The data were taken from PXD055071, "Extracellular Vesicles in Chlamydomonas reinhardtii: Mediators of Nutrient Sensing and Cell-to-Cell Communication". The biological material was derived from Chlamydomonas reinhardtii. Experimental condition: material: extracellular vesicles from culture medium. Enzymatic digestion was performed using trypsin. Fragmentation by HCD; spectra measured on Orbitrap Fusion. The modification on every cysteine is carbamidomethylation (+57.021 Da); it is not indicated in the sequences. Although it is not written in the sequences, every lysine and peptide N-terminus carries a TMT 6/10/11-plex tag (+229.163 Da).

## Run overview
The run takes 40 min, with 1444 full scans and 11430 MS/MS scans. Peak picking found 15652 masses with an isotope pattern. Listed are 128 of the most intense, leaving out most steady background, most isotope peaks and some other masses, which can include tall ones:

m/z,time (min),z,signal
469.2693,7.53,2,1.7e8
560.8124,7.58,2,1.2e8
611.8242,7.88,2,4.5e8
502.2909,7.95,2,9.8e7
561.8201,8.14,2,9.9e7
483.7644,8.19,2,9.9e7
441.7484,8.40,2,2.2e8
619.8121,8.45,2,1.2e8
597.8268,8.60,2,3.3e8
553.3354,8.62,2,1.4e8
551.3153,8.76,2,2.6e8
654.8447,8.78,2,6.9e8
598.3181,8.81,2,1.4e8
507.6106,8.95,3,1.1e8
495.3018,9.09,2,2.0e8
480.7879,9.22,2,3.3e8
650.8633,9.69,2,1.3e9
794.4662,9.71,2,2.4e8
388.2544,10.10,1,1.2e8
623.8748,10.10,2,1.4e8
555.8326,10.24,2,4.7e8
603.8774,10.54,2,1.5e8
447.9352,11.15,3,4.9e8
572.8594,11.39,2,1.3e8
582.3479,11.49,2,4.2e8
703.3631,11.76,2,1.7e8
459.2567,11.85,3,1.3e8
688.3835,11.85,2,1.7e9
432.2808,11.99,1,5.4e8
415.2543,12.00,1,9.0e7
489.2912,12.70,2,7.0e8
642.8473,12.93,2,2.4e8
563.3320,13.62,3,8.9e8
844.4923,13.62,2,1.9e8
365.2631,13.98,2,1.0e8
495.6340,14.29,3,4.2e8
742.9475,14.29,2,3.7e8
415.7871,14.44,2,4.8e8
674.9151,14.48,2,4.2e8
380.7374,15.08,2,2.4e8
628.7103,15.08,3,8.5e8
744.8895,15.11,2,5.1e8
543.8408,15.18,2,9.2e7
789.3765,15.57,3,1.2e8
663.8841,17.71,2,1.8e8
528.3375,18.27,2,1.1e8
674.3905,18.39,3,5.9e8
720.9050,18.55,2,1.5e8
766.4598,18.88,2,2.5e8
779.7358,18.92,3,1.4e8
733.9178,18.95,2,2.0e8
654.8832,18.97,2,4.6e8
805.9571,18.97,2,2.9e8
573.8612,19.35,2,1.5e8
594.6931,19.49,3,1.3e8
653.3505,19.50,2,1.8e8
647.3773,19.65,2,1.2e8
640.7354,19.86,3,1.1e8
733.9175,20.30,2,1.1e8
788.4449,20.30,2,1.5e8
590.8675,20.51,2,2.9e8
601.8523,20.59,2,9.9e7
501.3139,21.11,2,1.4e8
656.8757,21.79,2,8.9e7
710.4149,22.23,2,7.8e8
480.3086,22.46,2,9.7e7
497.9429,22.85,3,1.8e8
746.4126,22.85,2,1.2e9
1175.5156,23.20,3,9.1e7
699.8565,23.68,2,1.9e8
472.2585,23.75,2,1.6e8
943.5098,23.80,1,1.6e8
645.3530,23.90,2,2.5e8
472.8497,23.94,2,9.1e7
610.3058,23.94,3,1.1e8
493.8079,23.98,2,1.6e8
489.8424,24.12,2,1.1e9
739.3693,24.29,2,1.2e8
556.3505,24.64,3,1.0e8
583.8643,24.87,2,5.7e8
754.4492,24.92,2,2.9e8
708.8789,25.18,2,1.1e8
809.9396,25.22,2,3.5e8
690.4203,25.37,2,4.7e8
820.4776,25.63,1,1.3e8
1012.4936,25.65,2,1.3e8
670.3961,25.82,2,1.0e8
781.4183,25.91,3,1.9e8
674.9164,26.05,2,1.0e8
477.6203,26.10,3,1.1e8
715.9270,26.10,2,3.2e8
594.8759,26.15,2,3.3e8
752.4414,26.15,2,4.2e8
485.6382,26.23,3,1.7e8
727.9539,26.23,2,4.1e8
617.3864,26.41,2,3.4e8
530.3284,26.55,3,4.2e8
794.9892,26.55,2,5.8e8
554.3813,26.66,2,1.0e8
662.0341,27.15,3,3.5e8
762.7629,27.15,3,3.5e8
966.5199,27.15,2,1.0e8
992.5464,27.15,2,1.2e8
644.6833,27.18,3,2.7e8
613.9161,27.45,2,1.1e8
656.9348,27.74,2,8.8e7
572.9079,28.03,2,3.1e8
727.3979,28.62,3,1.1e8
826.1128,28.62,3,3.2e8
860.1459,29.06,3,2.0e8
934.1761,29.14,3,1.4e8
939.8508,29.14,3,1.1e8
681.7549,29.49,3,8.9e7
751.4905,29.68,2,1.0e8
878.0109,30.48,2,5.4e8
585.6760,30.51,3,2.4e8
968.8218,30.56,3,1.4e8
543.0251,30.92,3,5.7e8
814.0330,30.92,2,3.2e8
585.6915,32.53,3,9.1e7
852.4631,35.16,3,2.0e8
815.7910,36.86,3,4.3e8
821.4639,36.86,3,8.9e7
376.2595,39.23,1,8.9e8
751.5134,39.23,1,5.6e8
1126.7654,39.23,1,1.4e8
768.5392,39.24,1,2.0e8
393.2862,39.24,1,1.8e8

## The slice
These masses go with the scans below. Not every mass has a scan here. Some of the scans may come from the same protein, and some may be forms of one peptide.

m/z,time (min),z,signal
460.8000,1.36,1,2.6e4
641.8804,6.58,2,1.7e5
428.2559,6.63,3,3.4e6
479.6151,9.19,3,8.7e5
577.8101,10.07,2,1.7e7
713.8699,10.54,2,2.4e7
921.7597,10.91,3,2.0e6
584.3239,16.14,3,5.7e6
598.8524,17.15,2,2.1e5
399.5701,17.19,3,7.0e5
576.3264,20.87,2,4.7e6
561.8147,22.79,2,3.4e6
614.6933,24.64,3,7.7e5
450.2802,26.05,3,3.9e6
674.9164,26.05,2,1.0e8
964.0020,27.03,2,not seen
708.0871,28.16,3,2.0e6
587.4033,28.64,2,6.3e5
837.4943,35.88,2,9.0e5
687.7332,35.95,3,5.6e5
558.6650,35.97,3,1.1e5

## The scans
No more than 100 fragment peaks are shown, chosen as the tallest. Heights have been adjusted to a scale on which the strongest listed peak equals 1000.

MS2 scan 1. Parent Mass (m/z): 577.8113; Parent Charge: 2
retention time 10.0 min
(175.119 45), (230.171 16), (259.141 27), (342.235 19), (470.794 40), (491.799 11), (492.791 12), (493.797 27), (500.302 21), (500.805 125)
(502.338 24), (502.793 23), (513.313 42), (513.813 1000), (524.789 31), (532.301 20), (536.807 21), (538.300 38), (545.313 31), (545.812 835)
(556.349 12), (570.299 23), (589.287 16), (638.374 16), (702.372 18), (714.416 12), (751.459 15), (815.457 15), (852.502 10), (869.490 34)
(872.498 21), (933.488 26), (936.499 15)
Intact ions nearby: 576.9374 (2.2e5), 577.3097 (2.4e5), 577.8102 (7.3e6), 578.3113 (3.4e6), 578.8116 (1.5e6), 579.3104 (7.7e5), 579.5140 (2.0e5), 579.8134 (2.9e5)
ID: M[+15.9949]M[+15.9949]EIITR
Match probability: 90%
Alternative assignments: nothing close
Peaks accounted for:
545.812 → prec-CH4SO^2
175.119 → y1
259.141 → y2-NH3
502.338 → y4
702.372 → b4-CH4SO
230.171 → whole tag
589.287 → b3-CH4SO
815.457 → b5-CH4SO
714.416 → y6-CH4SO

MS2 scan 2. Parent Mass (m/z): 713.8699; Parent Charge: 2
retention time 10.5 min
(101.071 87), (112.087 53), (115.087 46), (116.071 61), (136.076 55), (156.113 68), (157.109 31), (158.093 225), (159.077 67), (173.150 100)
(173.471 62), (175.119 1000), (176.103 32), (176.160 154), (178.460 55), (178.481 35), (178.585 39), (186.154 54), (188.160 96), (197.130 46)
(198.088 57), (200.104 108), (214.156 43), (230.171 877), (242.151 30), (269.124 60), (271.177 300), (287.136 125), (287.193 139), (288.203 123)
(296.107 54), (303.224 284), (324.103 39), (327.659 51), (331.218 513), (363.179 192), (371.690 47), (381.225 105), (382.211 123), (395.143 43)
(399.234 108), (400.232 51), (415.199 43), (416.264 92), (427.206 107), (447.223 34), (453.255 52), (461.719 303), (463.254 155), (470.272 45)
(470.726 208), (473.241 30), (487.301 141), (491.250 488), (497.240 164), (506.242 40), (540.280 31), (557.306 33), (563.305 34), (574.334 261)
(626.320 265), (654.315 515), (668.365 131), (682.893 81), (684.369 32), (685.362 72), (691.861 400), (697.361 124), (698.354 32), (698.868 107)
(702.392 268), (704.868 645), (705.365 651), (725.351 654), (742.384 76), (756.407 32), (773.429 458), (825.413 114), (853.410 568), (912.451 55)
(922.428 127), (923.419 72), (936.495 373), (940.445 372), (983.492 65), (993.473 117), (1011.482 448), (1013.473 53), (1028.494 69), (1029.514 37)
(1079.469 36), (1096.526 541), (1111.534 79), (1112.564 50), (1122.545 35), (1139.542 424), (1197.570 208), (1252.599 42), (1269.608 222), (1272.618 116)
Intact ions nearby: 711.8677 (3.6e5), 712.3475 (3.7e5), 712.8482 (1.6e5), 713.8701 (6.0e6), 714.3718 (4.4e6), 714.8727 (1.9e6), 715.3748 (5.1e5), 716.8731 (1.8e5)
ID: TCYAQSAQIR
Match probability: 99%
Alternative assignments: nothing close
Peaks accounted for:
175.119 → y1
230.171 → whole tag
725.351 → b4
705.365 → prec-NH3^2
704.868 → prec-H2O^2
853.410 → b5
1096.526 → y9
654.315 → b3
331.218 → b1
491.250 → b2
773.429 → y7
1011.482 → b7
1139.542 → b8
936.495 → y8
940.445 → b6
271.177 → y2-NH3
303.224 → a1
702.392 → y6
626.320 → a3
574.334 → y5
158.093 → y1-NH3
463.254 → a2
487.301 → y4
922.428 → b6-H2O
287.136 → int(AQS)
697.361 → a4
288.203 → y2
993.473 → b7-H2O
825.413 → a5
200.104 → int(AQ)
399.234 → y3-NH3
416.264 → y3
101.071 → imm Q
685.362 → y6-NH3
923.419 → b6-NH3
159.077 → int(SA)
983.492 → a7
269.124 → int(AQS-H2O)
912.451 → a6
136.076 → imm Y
296.107 → int(CY-CO)
112.087 → imm R-NH3
470.272 → y4-NH3
214.156 → int(QI-CO)
395.143 → int(CYA)
324.103 → int(CY)
557.306 → y5-NH3
756.407 → y7-NH3
157.109 → y1-H2O
473.241 → b2-H2O
242.151 → int(QI)

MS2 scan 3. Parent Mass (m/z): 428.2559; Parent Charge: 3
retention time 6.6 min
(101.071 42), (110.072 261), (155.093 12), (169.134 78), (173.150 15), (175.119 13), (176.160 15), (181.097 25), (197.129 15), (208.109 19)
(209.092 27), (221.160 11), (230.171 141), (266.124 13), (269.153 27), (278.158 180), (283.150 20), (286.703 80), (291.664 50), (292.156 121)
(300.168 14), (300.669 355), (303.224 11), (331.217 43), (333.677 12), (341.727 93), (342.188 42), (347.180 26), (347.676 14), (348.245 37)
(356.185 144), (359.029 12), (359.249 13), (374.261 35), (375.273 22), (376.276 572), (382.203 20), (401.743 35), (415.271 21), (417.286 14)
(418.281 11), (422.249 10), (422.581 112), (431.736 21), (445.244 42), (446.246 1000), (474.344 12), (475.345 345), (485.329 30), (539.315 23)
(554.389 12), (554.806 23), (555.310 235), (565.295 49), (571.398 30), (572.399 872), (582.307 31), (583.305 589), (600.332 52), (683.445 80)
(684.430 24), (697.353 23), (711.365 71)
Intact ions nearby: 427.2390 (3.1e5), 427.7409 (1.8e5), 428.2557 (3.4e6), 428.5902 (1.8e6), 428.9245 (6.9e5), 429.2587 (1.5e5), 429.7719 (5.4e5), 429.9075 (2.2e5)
ID: TDHQPVK
Match probability: 99%
Alternative assignments: nothing close
Peaks accounted for:
446.246 → b2
572.399 → y3
583.305 → b3
376.276 → y1
475.345 → y2
110.072 → imm H
555.310 → a3
356.185 → b4^2
230.171 → whole tag
292.156 → b3^2
422.581 → prec-NH3^3
286.703 → y3^2
169.134 → int(PV-CO)
711.365 → b4
565.295 → b3-H2O
331.217 → b1
101.071 → imm Q
445.244 → b6-H2O^2
347.180 → b4-H2O^2
283.150 → b3-H2O^2
197.129 → int(PV)
347.676 → b4-NH3^2
359.249 → y1-NH3
266.124 → int(HQ)
554.389 → y3-H2O
303.224 → a1
422.249 → prec-H2O^3

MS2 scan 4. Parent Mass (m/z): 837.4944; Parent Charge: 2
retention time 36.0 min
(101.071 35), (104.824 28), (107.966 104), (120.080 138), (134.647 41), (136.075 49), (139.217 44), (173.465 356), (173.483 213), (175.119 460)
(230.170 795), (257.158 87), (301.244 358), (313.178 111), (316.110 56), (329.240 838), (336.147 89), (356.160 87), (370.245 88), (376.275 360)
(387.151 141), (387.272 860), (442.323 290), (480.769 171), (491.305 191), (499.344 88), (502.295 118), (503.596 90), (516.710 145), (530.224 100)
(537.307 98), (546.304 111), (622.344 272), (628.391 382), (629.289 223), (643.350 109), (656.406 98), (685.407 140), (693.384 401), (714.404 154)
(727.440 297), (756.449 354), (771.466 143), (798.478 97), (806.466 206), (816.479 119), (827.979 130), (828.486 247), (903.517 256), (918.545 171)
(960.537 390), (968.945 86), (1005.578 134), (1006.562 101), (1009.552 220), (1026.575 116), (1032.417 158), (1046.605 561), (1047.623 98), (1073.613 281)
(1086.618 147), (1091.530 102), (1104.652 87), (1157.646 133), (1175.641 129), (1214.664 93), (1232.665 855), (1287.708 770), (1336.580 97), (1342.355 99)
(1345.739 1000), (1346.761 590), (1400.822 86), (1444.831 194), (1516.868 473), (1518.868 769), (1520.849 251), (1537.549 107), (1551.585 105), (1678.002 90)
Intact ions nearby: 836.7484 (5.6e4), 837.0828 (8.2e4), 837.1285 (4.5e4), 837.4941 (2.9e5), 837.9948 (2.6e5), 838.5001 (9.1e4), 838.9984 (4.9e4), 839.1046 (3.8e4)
ID: VLGEGAFGIVDLVR
Match probability: 99%
Alternative assignments: nothing close
Peaks accounted for:
1345.739 → y13
387.272 → y3
1232.665 → y12
329.240 → b1
230.170 → whole tag
1287.708 → b11
1046.605 → y10
175.119 → y1
960.537 → b8
628.391 → b4
301.244 → a1
756.449 → b6
442.323 → b2
1073.613 → b9
903.517 → b7
828.486 → prec-H2O^2
918.545 → y8
771.466 → y7
685.407 → b5
120.080 → imm F
1157.646 → y11-H2O
1175.641 → y11
502.295 → y4
1214.664 → y12-H2O
370.245 → y3-NH3
499.344 → b3
257.158 → y2-NH3
1400.822 → b12

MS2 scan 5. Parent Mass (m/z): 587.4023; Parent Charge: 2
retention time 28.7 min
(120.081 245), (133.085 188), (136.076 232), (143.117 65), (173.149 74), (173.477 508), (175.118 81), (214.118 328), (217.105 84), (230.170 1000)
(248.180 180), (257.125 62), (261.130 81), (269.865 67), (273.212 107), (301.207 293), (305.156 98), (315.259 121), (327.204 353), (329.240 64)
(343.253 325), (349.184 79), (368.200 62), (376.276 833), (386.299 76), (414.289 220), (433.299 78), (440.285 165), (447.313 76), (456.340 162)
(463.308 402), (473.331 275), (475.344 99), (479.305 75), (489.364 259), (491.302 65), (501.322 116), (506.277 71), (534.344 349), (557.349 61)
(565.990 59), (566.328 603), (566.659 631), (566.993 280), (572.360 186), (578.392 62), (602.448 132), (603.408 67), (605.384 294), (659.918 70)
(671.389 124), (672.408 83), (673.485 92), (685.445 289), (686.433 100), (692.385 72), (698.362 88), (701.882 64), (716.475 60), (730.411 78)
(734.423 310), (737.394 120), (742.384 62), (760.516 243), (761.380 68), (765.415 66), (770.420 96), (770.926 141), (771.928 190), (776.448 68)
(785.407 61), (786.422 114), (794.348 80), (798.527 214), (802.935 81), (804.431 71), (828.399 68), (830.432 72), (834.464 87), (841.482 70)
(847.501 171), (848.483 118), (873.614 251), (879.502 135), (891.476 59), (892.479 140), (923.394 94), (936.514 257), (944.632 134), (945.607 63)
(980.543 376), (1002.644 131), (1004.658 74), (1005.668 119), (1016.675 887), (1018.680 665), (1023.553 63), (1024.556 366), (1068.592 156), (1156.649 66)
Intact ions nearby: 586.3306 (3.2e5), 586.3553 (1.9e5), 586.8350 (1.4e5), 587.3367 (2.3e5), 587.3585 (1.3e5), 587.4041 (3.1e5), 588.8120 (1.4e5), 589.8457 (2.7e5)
ID: ALSALLK
Match probability: 99%
Alternative assignments: nothing close
Peaks accounted for:
230.170 → whole tag
376.276 → y1
301.207 → b1
685.445 → b5
473.331 → a3
489.364 → y2
873.614 → y6
760.516 → y5
414.289 → b2
798.527 → b6
572.360 → b4
602.448 → y3
501.322 → b3
273.212 → a1
673.485 → y4
386.299 → a2
578.392 → prec-H2O^2

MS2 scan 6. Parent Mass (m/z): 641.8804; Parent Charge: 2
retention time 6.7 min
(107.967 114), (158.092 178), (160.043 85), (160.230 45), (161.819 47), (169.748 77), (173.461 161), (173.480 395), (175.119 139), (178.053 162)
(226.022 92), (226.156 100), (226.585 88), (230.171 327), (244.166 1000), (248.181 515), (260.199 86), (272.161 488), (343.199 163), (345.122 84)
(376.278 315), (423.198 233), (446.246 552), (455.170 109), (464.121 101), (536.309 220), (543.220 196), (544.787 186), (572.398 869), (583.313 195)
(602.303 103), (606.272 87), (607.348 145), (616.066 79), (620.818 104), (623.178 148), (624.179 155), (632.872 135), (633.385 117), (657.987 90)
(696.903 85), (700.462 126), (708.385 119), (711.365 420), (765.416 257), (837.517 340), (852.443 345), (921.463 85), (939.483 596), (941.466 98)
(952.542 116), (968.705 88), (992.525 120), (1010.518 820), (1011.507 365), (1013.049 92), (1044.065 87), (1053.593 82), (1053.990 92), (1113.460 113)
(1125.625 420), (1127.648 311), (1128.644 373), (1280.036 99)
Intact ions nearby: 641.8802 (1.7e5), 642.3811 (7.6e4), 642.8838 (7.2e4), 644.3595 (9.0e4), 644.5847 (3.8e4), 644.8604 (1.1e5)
Same neutral mass as scan 3, in a different charge state and at about the same time. Recurring here: that scan's b2, b4, y1 and y3.
ID: TDHQPVK
Match probability: 95%
Alternative assignments: nothing close
Peaks accounted for:
572.398 → y3
446.246 → b2
711.365 → b4
837.517 → y5
230.171 → whole tag
376.278 → y1
632.872 → prec-H2O^2
700.462 → y4
952.542 → y6

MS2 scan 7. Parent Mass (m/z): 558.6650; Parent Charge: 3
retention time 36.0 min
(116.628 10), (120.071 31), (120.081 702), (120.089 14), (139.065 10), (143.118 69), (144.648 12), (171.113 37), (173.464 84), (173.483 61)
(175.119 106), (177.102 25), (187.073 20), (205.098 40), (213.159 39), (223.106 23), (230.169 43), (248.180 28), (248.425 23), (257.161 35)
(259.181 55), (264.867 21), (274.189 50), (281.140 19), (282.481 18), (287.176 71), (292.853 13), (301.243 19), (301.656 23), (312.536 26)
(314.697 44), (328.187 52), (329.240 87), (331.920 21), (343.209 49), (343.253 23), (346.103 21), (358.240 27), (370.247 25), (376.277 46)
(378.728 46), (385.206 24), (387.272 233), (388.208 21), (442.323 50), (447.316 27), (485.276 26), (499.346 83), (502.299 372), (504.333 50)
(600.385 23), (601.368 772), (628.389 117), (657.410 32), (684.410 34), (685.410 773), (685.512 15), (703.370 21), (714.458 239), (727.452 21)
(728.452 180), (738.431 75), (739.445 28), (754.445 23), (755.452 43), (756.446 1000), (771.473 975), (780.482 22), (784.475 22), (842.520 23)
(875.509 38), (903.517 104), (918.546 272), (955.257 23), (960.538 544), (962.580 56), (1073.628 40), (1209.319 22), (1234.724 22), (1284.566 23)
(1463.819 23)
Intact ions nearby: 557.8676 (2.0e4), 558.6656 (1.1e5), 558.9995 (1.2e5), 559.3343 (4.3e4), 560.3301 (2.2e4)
Same neutral mass as scan 4, in a different charge state and at about the same time. The peaks in common include scan 4's b7, b8, b9, y1, y3, y4, y7 and y8.
ID: VLGEGAFGIVDLVR
Match probability: 99%
Alternative assignments: nothing close
Peaks accounted for:
756.446 → b6
771.473 → y7
685.410 → b5
601.368 → y5
120.081 → imm F
960.538 → b8
502.299 → y4
918.546 → y8
714.458 → y6
387.272 → y3
728.452 → a6
628.389 → b4
175.119 → y1
903.517 → b7
329.240 → b1
499.346 → b3
738.431 → b6-H2O
143.118 → int(LG-CO)
328.187 → int(IVD)
274.189 → y2
442.323 → b2
230.169 → whole tag
205.098 → int(FG)
1073.628 → b9
213.159 → int(IV)
171.113 → int(LG)
257.161 → y2-NH3
485.276 → y4-NH3
177.102 → int(FG-CO)
370.247 → y3-NH3
754.445 → y7-NH3
187.073 → int(GE)
301.243 → a1

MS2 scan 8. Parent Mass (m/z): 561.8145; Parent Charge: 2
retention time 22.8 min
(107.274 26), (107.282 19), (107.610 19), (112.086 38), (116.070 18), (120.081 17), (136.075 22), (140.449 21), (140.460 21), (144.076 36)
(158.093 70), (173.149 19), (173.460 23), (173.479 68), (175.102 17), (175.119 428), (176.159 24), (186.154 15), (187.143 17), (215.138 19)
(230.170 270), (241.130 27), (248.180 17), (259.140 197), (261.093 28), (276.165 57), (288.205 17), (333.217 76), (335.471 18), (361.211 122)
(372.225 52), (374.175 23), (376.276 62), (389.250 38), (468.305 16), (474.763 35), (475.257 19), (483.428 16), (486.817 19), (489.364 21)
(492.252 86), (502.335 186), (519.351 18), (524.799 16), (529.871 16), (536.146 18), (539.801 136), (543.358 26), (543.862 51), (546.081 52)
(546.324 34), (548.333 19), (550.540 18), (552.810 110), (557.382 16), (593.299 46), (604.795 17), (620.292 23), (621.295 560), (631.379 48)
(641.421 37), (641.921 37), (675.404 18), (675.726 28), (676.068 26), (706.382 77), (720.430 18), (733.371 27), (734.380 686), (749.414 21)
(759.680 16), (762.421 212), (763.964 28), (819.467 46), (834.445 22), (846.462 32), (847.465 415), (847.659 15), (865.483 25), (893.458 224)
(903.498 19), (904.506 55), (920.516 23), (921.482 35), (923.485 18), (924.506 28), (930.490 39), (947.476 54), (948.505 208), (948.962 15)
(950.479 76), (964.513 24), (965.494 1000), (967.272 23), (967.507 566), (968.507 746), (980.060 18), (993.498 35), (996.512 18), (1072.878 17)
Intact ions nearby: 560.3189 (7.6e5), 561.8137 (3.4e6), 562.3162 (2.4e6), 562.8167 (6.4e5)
ID: MMEIITR
Match probability: 99%
Alternative assignments: nothing close
Peaks accounted for:
734.380 → b4
621.295 → b3
175.119 → y1
847.465 → b5
230.170 → whole tag
762.421 → y6
948.505 → b6
259.140 → y2-NH3
502.335 → y4
361.211 → b1
552.810 → prec-H2O^2
492.252 → b2
706.382 → a4
333.217 → a1
158.093 → y1-NH3
276.165 → y2
372.225 → y3-NH3
631.379 → y5
593.299 → a3
819.467 → a5
112.086 → imm R-NH3
389.250 → y3
261.093 → int(ME)
374.175 → int(MEI)
920.516 → a6
215.138 → int(IT)
187.143 → int(IT-CO)

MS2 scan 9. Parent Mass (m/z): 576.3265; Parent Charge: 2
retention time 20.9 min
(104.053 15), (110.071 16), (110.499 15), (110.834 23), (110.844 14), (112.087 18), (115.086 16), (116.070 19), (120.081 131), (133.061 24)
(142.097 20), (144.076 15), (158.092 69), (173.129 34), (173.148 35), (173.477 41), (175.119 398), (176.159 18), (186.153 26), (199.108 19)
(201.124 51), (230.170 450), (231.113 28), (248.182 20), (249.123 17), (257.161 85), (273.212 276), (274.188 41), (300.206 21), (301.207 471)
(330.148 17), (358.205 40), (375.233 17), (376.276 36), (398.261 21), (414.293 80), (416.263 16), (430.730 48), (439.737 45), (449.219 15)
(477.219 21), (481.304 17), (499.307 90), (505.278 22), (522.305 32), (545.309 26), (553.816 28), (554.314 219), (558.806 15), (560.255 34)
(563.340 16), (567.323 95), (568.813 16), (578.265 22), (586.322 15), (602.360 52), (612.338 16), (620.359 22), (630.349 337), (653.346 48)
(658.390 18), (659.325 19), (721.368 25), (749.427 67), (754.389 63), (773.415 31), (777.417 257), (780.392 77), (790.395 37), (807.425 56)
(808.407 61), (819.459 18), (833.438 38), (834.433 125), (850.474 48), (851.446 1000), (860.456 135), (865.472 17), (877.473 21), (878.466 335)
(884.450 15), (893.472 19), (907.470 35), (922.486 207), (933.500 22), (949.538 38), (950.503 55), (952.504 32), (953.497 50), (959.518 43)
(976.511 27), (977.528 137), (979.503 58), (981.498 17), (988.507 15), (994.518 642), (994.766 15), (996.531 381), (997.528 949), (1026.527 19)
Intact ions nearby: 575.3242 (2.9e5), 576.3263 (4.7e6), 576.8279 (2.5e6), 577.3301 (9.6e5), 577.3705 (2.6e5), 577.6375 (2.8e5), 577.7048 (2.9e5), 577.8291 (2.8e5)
ID: APTMFTVR
Match probability: 99%
Alternative assignments: nothing close
Peaks accounted for:
851.446 → y7
301.207 → b1
230.170 → whole tag
175.119 → y1
630.349 → b4
878.466 → b6
273.212 → a1
777.417 → b5
977.528 → b7
860.456 → b6-H2O
120.081 → imm F
567.323 → prec-H2O^2
499.307 → b3
257.161 → y2-NH3
158.092 → y1-NH3
749.427 → a5
754.389 → y6
201.124 → int(TV)
653.346 → y5
850.474 → a6
959.518 → b7-H2O
274.188 → y2
358.205 → y3-NH3
949.538 → a7
833.438 → y7-H2O
173.129 → int(TV-CO)
522.305 → y4
231.113 → int(FT-H2O)
578.265 → int(PTMFT)
505.278 → y4-NH3
398.261 → b2
477.219 → int(PTMF)
199.108 → int(PT)
112.087 → imm R-NH3
375.233 → y3
249.123 → int(FT)
330.148 → int(PTM)
612.338 → b4-H2O
104.053 → imm M

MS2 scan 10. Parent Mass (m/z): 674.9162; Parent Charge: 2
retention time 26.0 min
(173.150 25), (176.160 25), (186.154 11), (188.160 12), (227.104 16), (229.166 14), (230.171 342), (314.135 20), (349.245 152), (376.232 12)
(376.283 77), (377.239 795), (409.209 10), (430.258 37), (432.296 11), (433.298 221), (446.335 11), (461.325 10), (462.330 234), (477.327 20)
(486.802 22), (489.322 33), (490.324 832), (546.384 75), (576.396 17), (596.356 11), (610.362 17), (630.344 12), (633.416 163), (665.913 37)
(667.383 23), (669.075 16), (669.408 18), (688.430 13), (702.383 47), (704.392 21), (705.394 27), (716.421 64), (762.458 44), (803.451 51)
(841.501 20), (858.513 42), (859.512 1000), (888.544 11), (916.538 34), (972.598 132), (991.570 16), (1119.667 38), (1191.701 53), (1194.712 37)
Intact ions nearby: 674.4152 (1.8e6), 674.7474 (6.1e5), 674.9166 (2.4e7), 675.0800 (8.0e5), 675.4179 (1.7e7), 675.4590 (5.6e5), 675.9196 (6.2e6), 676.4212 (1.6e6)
ID: FIPESIGK
Match probability: 99%
Alternative assignments: nothing close
Peaks accounted for:
859.512 → y6
490.324 → b2
377.239 → b1
230.171 → whole tag
462.330 → a2
433.298 → y2
633.416 → y4
349.245 → a1
972.598 → y7
546.384 → y3
716.421 → b4
803.451 → b5
762.458 → y5
430.258 → y6^2
665.913 → prec-H2O^2
916.538 → b6
486.802 → y7^2
841.501 → y6-H2O
314.135 → int(PES)
227.104 → int(PE)
688.430 → a4
888.544 → a6

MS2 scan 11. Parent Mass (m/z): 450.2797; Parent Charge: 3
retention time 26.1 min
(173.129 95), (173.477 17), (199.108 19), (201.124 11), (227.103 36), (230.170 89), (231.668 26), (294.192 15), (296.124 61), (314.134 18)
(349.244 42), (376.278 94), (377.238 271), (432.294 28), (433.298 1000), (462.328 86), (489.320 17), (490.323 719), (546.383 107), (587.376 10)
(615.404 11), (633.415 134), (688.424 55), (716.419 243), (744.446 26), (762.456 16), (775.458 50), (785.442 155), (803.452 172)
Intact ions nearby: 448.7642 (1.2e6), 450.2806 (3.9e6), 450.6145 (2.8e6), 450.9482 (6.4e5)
Same neutral mass as scan 10, in a different charge state and at about the same time. Recurring here: scan 10's b1, b2, b4, b5, y2, y3, y4 and y5.
ID: FIPESIGK
Match probability: 99%
Alternative assignments: nothing close
Peaks accounted for:
433.298 → y2
490.323 → b2
377.238 → b1
716.419 → b4
803.452 → b5
785.442 → b5-H2O
633.415 → y4
546.383 → y3
173.129 → int(SI-CO)
376.278 → y1
230.170 → whole tag
462.328 → a2
296.124 → int(PES-H2O)
688.424 → a4
775.458 → a5
349.244 → a1
227.103 → int(PE)
744.446 → y5-H2O
199.108 → int(PE-CO)
314.134 → int(PES)
762.456 → y5
615.404 → y4-H2O
201.124 → int(SI)
587.376 → b3

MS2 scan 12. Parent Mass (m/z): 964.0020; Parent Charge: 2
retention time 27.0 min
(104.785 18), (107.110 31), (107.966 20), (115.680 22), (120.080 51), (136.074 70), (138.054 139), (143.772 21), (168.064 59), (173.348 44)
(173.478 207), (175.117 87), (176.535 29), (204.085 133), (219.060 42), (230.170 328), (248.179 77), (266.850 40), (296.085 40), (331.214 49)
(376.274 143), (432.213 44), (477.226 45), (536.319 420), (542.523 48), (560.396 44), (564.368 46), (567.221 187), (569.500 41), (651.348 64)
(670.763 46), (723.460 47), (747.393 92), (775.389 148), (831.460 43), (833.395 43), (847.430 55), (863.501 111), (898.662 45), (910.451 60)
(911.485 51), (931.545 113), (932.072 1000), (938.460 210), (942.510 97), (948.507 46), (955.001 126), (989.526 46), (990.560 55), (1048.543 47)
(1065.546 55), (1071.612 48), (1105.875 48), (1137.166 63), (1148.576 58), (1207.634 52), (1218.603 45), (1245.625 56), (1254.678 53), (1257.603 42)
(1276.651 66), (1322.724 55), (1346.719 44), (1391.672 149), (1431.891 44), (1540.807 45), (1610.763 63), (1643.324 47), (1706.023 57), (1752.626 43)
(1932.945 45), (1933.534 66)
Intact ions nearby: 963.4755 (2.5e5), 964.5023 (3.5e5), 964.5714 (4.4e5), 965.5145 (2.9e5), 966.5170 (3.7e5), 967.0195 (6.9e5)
ID: SCQGIYPLQN[+0.9840]TFIR
Match probability: 99%
Alternative assignments: nothing close
Peaks accounted for:
536.319 → y4
230.170 → whole tag
938.460 → b6
1391.672 → b10
775.389 → b5
955.001 → prec-H2O^2
747.393 → a5
175.117 → y1
136.074 → imm Y
1276.651 → b9
651.348 → y5
1610.763 → y13
1148.576 → b8
1322.724 → y11
120.080 → imm F
989.526 → y8
477.226 → b2

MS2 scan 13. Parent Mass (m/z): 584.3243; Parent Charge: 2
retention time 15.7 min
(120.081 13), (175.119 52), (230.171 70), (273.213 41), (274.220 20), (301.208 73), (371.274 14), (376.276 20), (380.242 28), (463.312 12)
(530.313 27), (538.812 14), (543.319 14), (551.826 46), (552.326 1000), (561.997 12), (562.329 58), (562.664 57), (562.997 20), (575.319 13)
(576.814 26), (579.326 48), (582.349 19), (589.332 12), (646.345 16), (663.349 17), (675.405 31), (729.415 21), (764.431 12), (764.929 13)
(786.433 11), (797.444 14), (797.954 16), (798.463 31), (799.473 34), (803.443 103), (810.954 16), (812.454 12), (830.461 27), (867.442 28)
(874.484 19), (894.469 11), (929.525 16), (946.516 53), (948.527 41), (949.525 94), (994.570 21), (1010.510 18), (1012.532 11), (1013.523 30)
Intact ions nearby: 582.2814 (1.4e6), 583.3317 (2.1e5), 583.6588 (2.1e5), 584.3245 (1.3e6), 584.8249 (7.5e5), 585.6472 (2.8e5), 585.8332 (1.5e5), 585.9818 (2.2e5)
Compared with scan 9, the neutral mass is about 16.00 Da heavier. The peaks in common include scan 9's b1 and y1. Moved by the same mass: scan 9's b4 to 646.345, b6 to 894.469, y7 to 867.442.
ID: APTM[+15.9949]FTVR
Match probability: 90%
Alternative assignments: nothing close
Peaks accounted for:
552.326 → prec-CH4SO^2
803.443 → y7-CH4SO
301.208 → b1
230.171 → whole tag
175.119 → y1
273.213 → a1
867.442 → y7
830.461 → b6-CH4SO
729.415 → b5-CH4SO
582.349 → b4-CH4SO
929.525 → b7-CH4SO
646.345 → b4
575.319 → prec-H2O^2
120.081 → imm F
894.469 → b6

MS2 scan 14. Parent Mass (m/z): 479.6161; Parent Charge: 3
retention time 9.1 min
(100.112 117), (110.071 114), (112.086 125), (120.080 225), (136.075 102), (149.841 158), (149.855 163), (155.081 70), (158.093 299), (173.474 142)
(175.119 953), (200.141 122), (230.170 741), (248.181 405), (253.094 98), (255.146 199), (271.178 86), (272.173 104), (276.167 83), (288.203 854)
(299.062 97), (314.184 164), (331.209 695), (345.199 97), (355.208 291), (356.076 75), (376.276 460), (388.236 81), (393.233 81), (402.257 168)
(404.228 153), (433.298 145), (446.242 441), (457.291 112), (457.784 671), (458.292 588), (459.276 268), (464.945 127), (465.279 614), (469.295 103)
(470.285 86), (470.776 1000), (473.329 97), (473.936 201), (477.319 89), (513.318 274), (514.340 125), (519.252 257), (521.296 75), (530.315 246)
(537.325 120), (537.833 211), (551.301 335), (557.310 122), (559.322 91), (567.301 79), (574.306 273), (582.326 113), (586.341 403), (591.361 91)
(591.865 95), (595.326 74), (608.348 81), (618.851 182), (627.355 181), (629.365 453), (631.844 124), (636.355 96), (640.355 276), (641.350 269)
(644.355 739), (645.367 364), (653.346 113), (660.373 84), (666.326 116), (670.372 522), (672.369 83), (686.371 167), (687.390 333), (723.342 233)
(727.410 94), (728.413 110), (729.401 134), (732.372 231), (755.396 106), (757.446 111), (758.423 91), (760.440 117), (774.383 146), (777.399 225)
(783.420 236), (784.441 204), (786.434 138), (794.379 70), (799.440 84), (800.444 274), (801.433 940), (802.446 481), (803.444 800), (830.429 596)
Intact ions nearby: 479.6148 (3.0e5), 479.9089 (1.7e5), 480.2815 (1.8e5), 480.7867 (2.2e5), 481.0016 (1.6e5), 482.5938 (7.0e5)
ID: unassigned

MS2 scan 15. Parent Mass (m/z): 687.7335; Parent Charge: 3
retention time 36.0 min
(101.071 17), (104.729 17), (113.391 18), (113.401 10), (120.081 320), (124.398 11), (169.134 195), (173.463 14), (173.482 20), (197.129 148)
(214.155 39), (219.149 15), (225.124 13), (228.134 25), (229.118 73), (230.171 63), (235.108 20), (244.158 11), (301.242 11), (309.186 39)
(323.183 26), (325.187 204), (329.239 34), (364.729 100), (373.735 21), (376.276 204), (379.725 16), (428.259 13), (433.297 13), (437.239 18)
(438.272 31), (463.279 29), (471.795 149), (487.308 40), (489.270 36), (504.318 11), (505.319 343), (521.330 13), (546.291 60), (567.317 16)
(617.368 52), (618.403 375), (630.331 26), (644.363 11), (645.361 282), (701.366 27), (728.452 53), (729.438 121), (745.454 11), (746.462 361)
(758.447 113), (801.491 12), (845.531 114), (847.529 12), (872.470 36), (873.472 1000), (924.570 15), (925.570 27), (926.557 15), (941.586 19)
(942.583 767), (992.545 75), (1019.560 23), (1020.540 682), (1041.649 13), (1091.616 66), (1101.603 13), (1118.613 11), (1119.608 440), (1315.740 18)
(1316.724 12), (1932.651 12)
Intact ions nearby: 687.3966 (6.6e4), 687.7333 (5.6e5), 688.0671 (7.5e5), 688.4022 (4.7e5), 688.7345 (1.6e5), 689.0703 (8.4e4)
ID: VCGVLDFVPVQLEK
Match probability: 99%
Alternative assignments: nothing close
Peaks accounted for:
873.472 → b6
942.583 → y6
1020.540 → b7
1119.608 → b8
618.403 → y3
746.462 → y4
505.319 → y2
120.081 → imm F
645.361 → b4
376.276 → y1
325.187 → int(PVQ)
169.134 → int(VP-CO)
471.795 → y6^2
197.129 → int(VP)
729.438 → y4-NH3
845.531 → y5
758.447 → b5
364.729 → y4-H2O^2
992.545 → a7
229.118 → int(LD)
1091.616 → a8
230.171 → whole tag
546.291 → b3
728.452 → y4-H2O
617.368 → a4
487.308 → y2-H2O
489.270 → b2
329.239 → b1
438.272 → int(PVQL)
463.279 → y6-NH3^2
228.134 → int(VQ)
373.735 → y4^2
1315.740 → b10
101.071 → imm Q
567.317 → int(PVQLE)
924.570 → y6-H2O
521.330 → y7^2
1041.649 → y7
1101.603 → b8-H2O
244.158 → y2-H2O^2
301.242 → a1

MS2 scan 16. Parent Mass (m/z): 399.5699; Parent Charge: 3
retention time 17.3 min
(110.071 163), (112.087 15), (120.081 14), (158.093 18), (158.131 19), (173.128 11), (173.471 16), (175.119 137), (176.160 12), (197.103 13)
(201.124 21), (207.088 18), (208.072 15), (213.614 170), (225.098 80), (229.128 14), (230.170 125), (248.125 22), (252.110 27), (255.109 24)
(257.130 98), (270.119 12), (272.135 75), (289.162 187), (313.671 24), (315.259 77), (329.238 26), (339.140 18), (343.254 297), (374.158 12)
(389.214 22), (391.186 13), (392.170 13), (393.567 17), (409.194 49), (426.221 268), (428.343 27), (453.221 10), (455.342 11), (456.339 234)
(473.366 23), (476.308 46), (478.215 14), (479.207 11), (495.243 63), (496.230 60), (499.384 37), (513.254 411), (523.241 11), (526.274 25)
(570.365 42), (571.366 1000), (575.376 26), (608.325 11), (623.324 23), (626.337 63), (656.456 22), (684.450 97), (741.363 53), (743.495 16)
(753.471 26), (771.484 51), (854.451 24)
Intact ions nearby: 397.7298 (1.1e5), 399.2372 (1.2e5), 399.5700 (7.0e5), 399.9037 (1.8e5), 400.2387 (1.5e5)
ID: LLDLSHNR
Match probability: 99%
Alternative assignments: nothing close
Peaks accounted for:
571.366 → b3
513.254 → y4
343.254 → b1
426.221 → y3
456.339 → b2
289.162 → y2
213.614 → y3^2
110.071 → imm H
175.119 → y1
230.170 → whole tag
257.130 → y4^2
684.450 → b4
225.098 → int(SH)
315.259 → a1
272.135 → y2-NH3
495.243 → y4-H2O
626.337 → y5
496.230 → y4-NH3
741.363 → y6
771.484 → b5
409.194 → y3-NH3
428.343 → a2
252.110 → int(HN)
753.471 → b5-H2O
854.451 → y7
313.671 → y5^2
248.125 → y4-H2O^2
656.456 → a4
201.124 → int(LS)
158.093 → y1-NH3
207.088 → int(SH-H2O)
339.140 → int(SHN)
393.567 → prec-H2O^3
112.087 → imm R-NH3
197.103 → int(SH-CO)
608.325 → y5-H2O
173.128 → int(LS-CO)

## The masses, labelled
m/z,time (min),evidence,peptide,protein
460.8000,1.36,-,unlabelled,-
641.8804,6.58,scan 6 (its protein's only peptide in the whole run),TDHQPVK,CHLREDRAFT_126059 (rests on one peptide)
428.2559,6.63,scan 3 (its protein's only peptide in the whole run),TDHQPVK,CHLREDRAFT_126059 (rests on one peptide)
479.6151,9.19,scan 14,unlabelled,-
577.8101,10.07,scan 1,M[+15.9949]M[+15.9949]EIITR,CHLREDRAFT_168484
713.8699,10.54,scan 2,TCYAQSAQIR,CHLREDRAFT_168484
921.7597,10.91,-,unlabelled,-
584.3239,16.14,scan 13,APTM[+15.9949]FTVR,CHLREDRAFT_168484
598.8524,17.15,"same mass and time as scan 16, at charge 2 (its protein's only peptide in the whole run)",LLDLSHNR,EF-hand domain-containing protein (A0A2K3D481) (rests on one peptide)
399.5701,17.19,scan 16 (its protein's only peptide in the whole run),LLDLSHNR,EF-hand domain-containing protein (A0A2K3D481) (rests on one peptide)
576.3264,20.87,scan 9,APTMFTVR,CHLREDRAFT_168484
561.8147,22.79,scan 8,MMEIITR,CHLREDRAFT_168484
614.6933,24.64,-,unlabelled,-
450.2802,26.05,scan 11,FIPESIGK,CHLREDRAFT_168484
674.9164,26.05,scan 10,FIPESIGK,CHLREDRAFT_168484
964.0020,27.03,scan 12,SCQGIYPLQN[+0.9840]TFIR,CHLREDRAFT_168484
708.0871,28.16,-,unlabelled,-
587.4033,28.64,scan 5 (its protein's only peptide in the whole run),ALSALLK,Uncharacterized protein (A0A2K3DBV4) (rests on one peptide)
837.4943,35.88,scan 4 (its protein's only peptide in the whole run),VLGEGAFGIVDLVR,Protein kinase domain-containing protein (A0A2K3E4T2) (rests on one peptide)
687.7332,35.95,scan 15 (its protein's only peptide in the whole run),VCGVLDFVPVQLEK,SRCR domain-containing protein (A0A2K3DU40) (rests on one peptide)
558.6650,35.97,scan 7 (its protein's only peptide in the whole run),VLGEGAFGIVDLVR,Protein kinase domain-containing protein (A0A2K3E4T2) (rests on one peptide)

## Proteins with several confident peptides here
- Scans 1, 2, 8, 9, 10, 11, 12 and 13: 5 peptides of Small ribosomal subunit protein eS1 (CHLREDRAFT_168484, A8HS48). These scans cover residues 34-41, 153-162, 168-174, 188-195 and 200-213 of its 259 residues.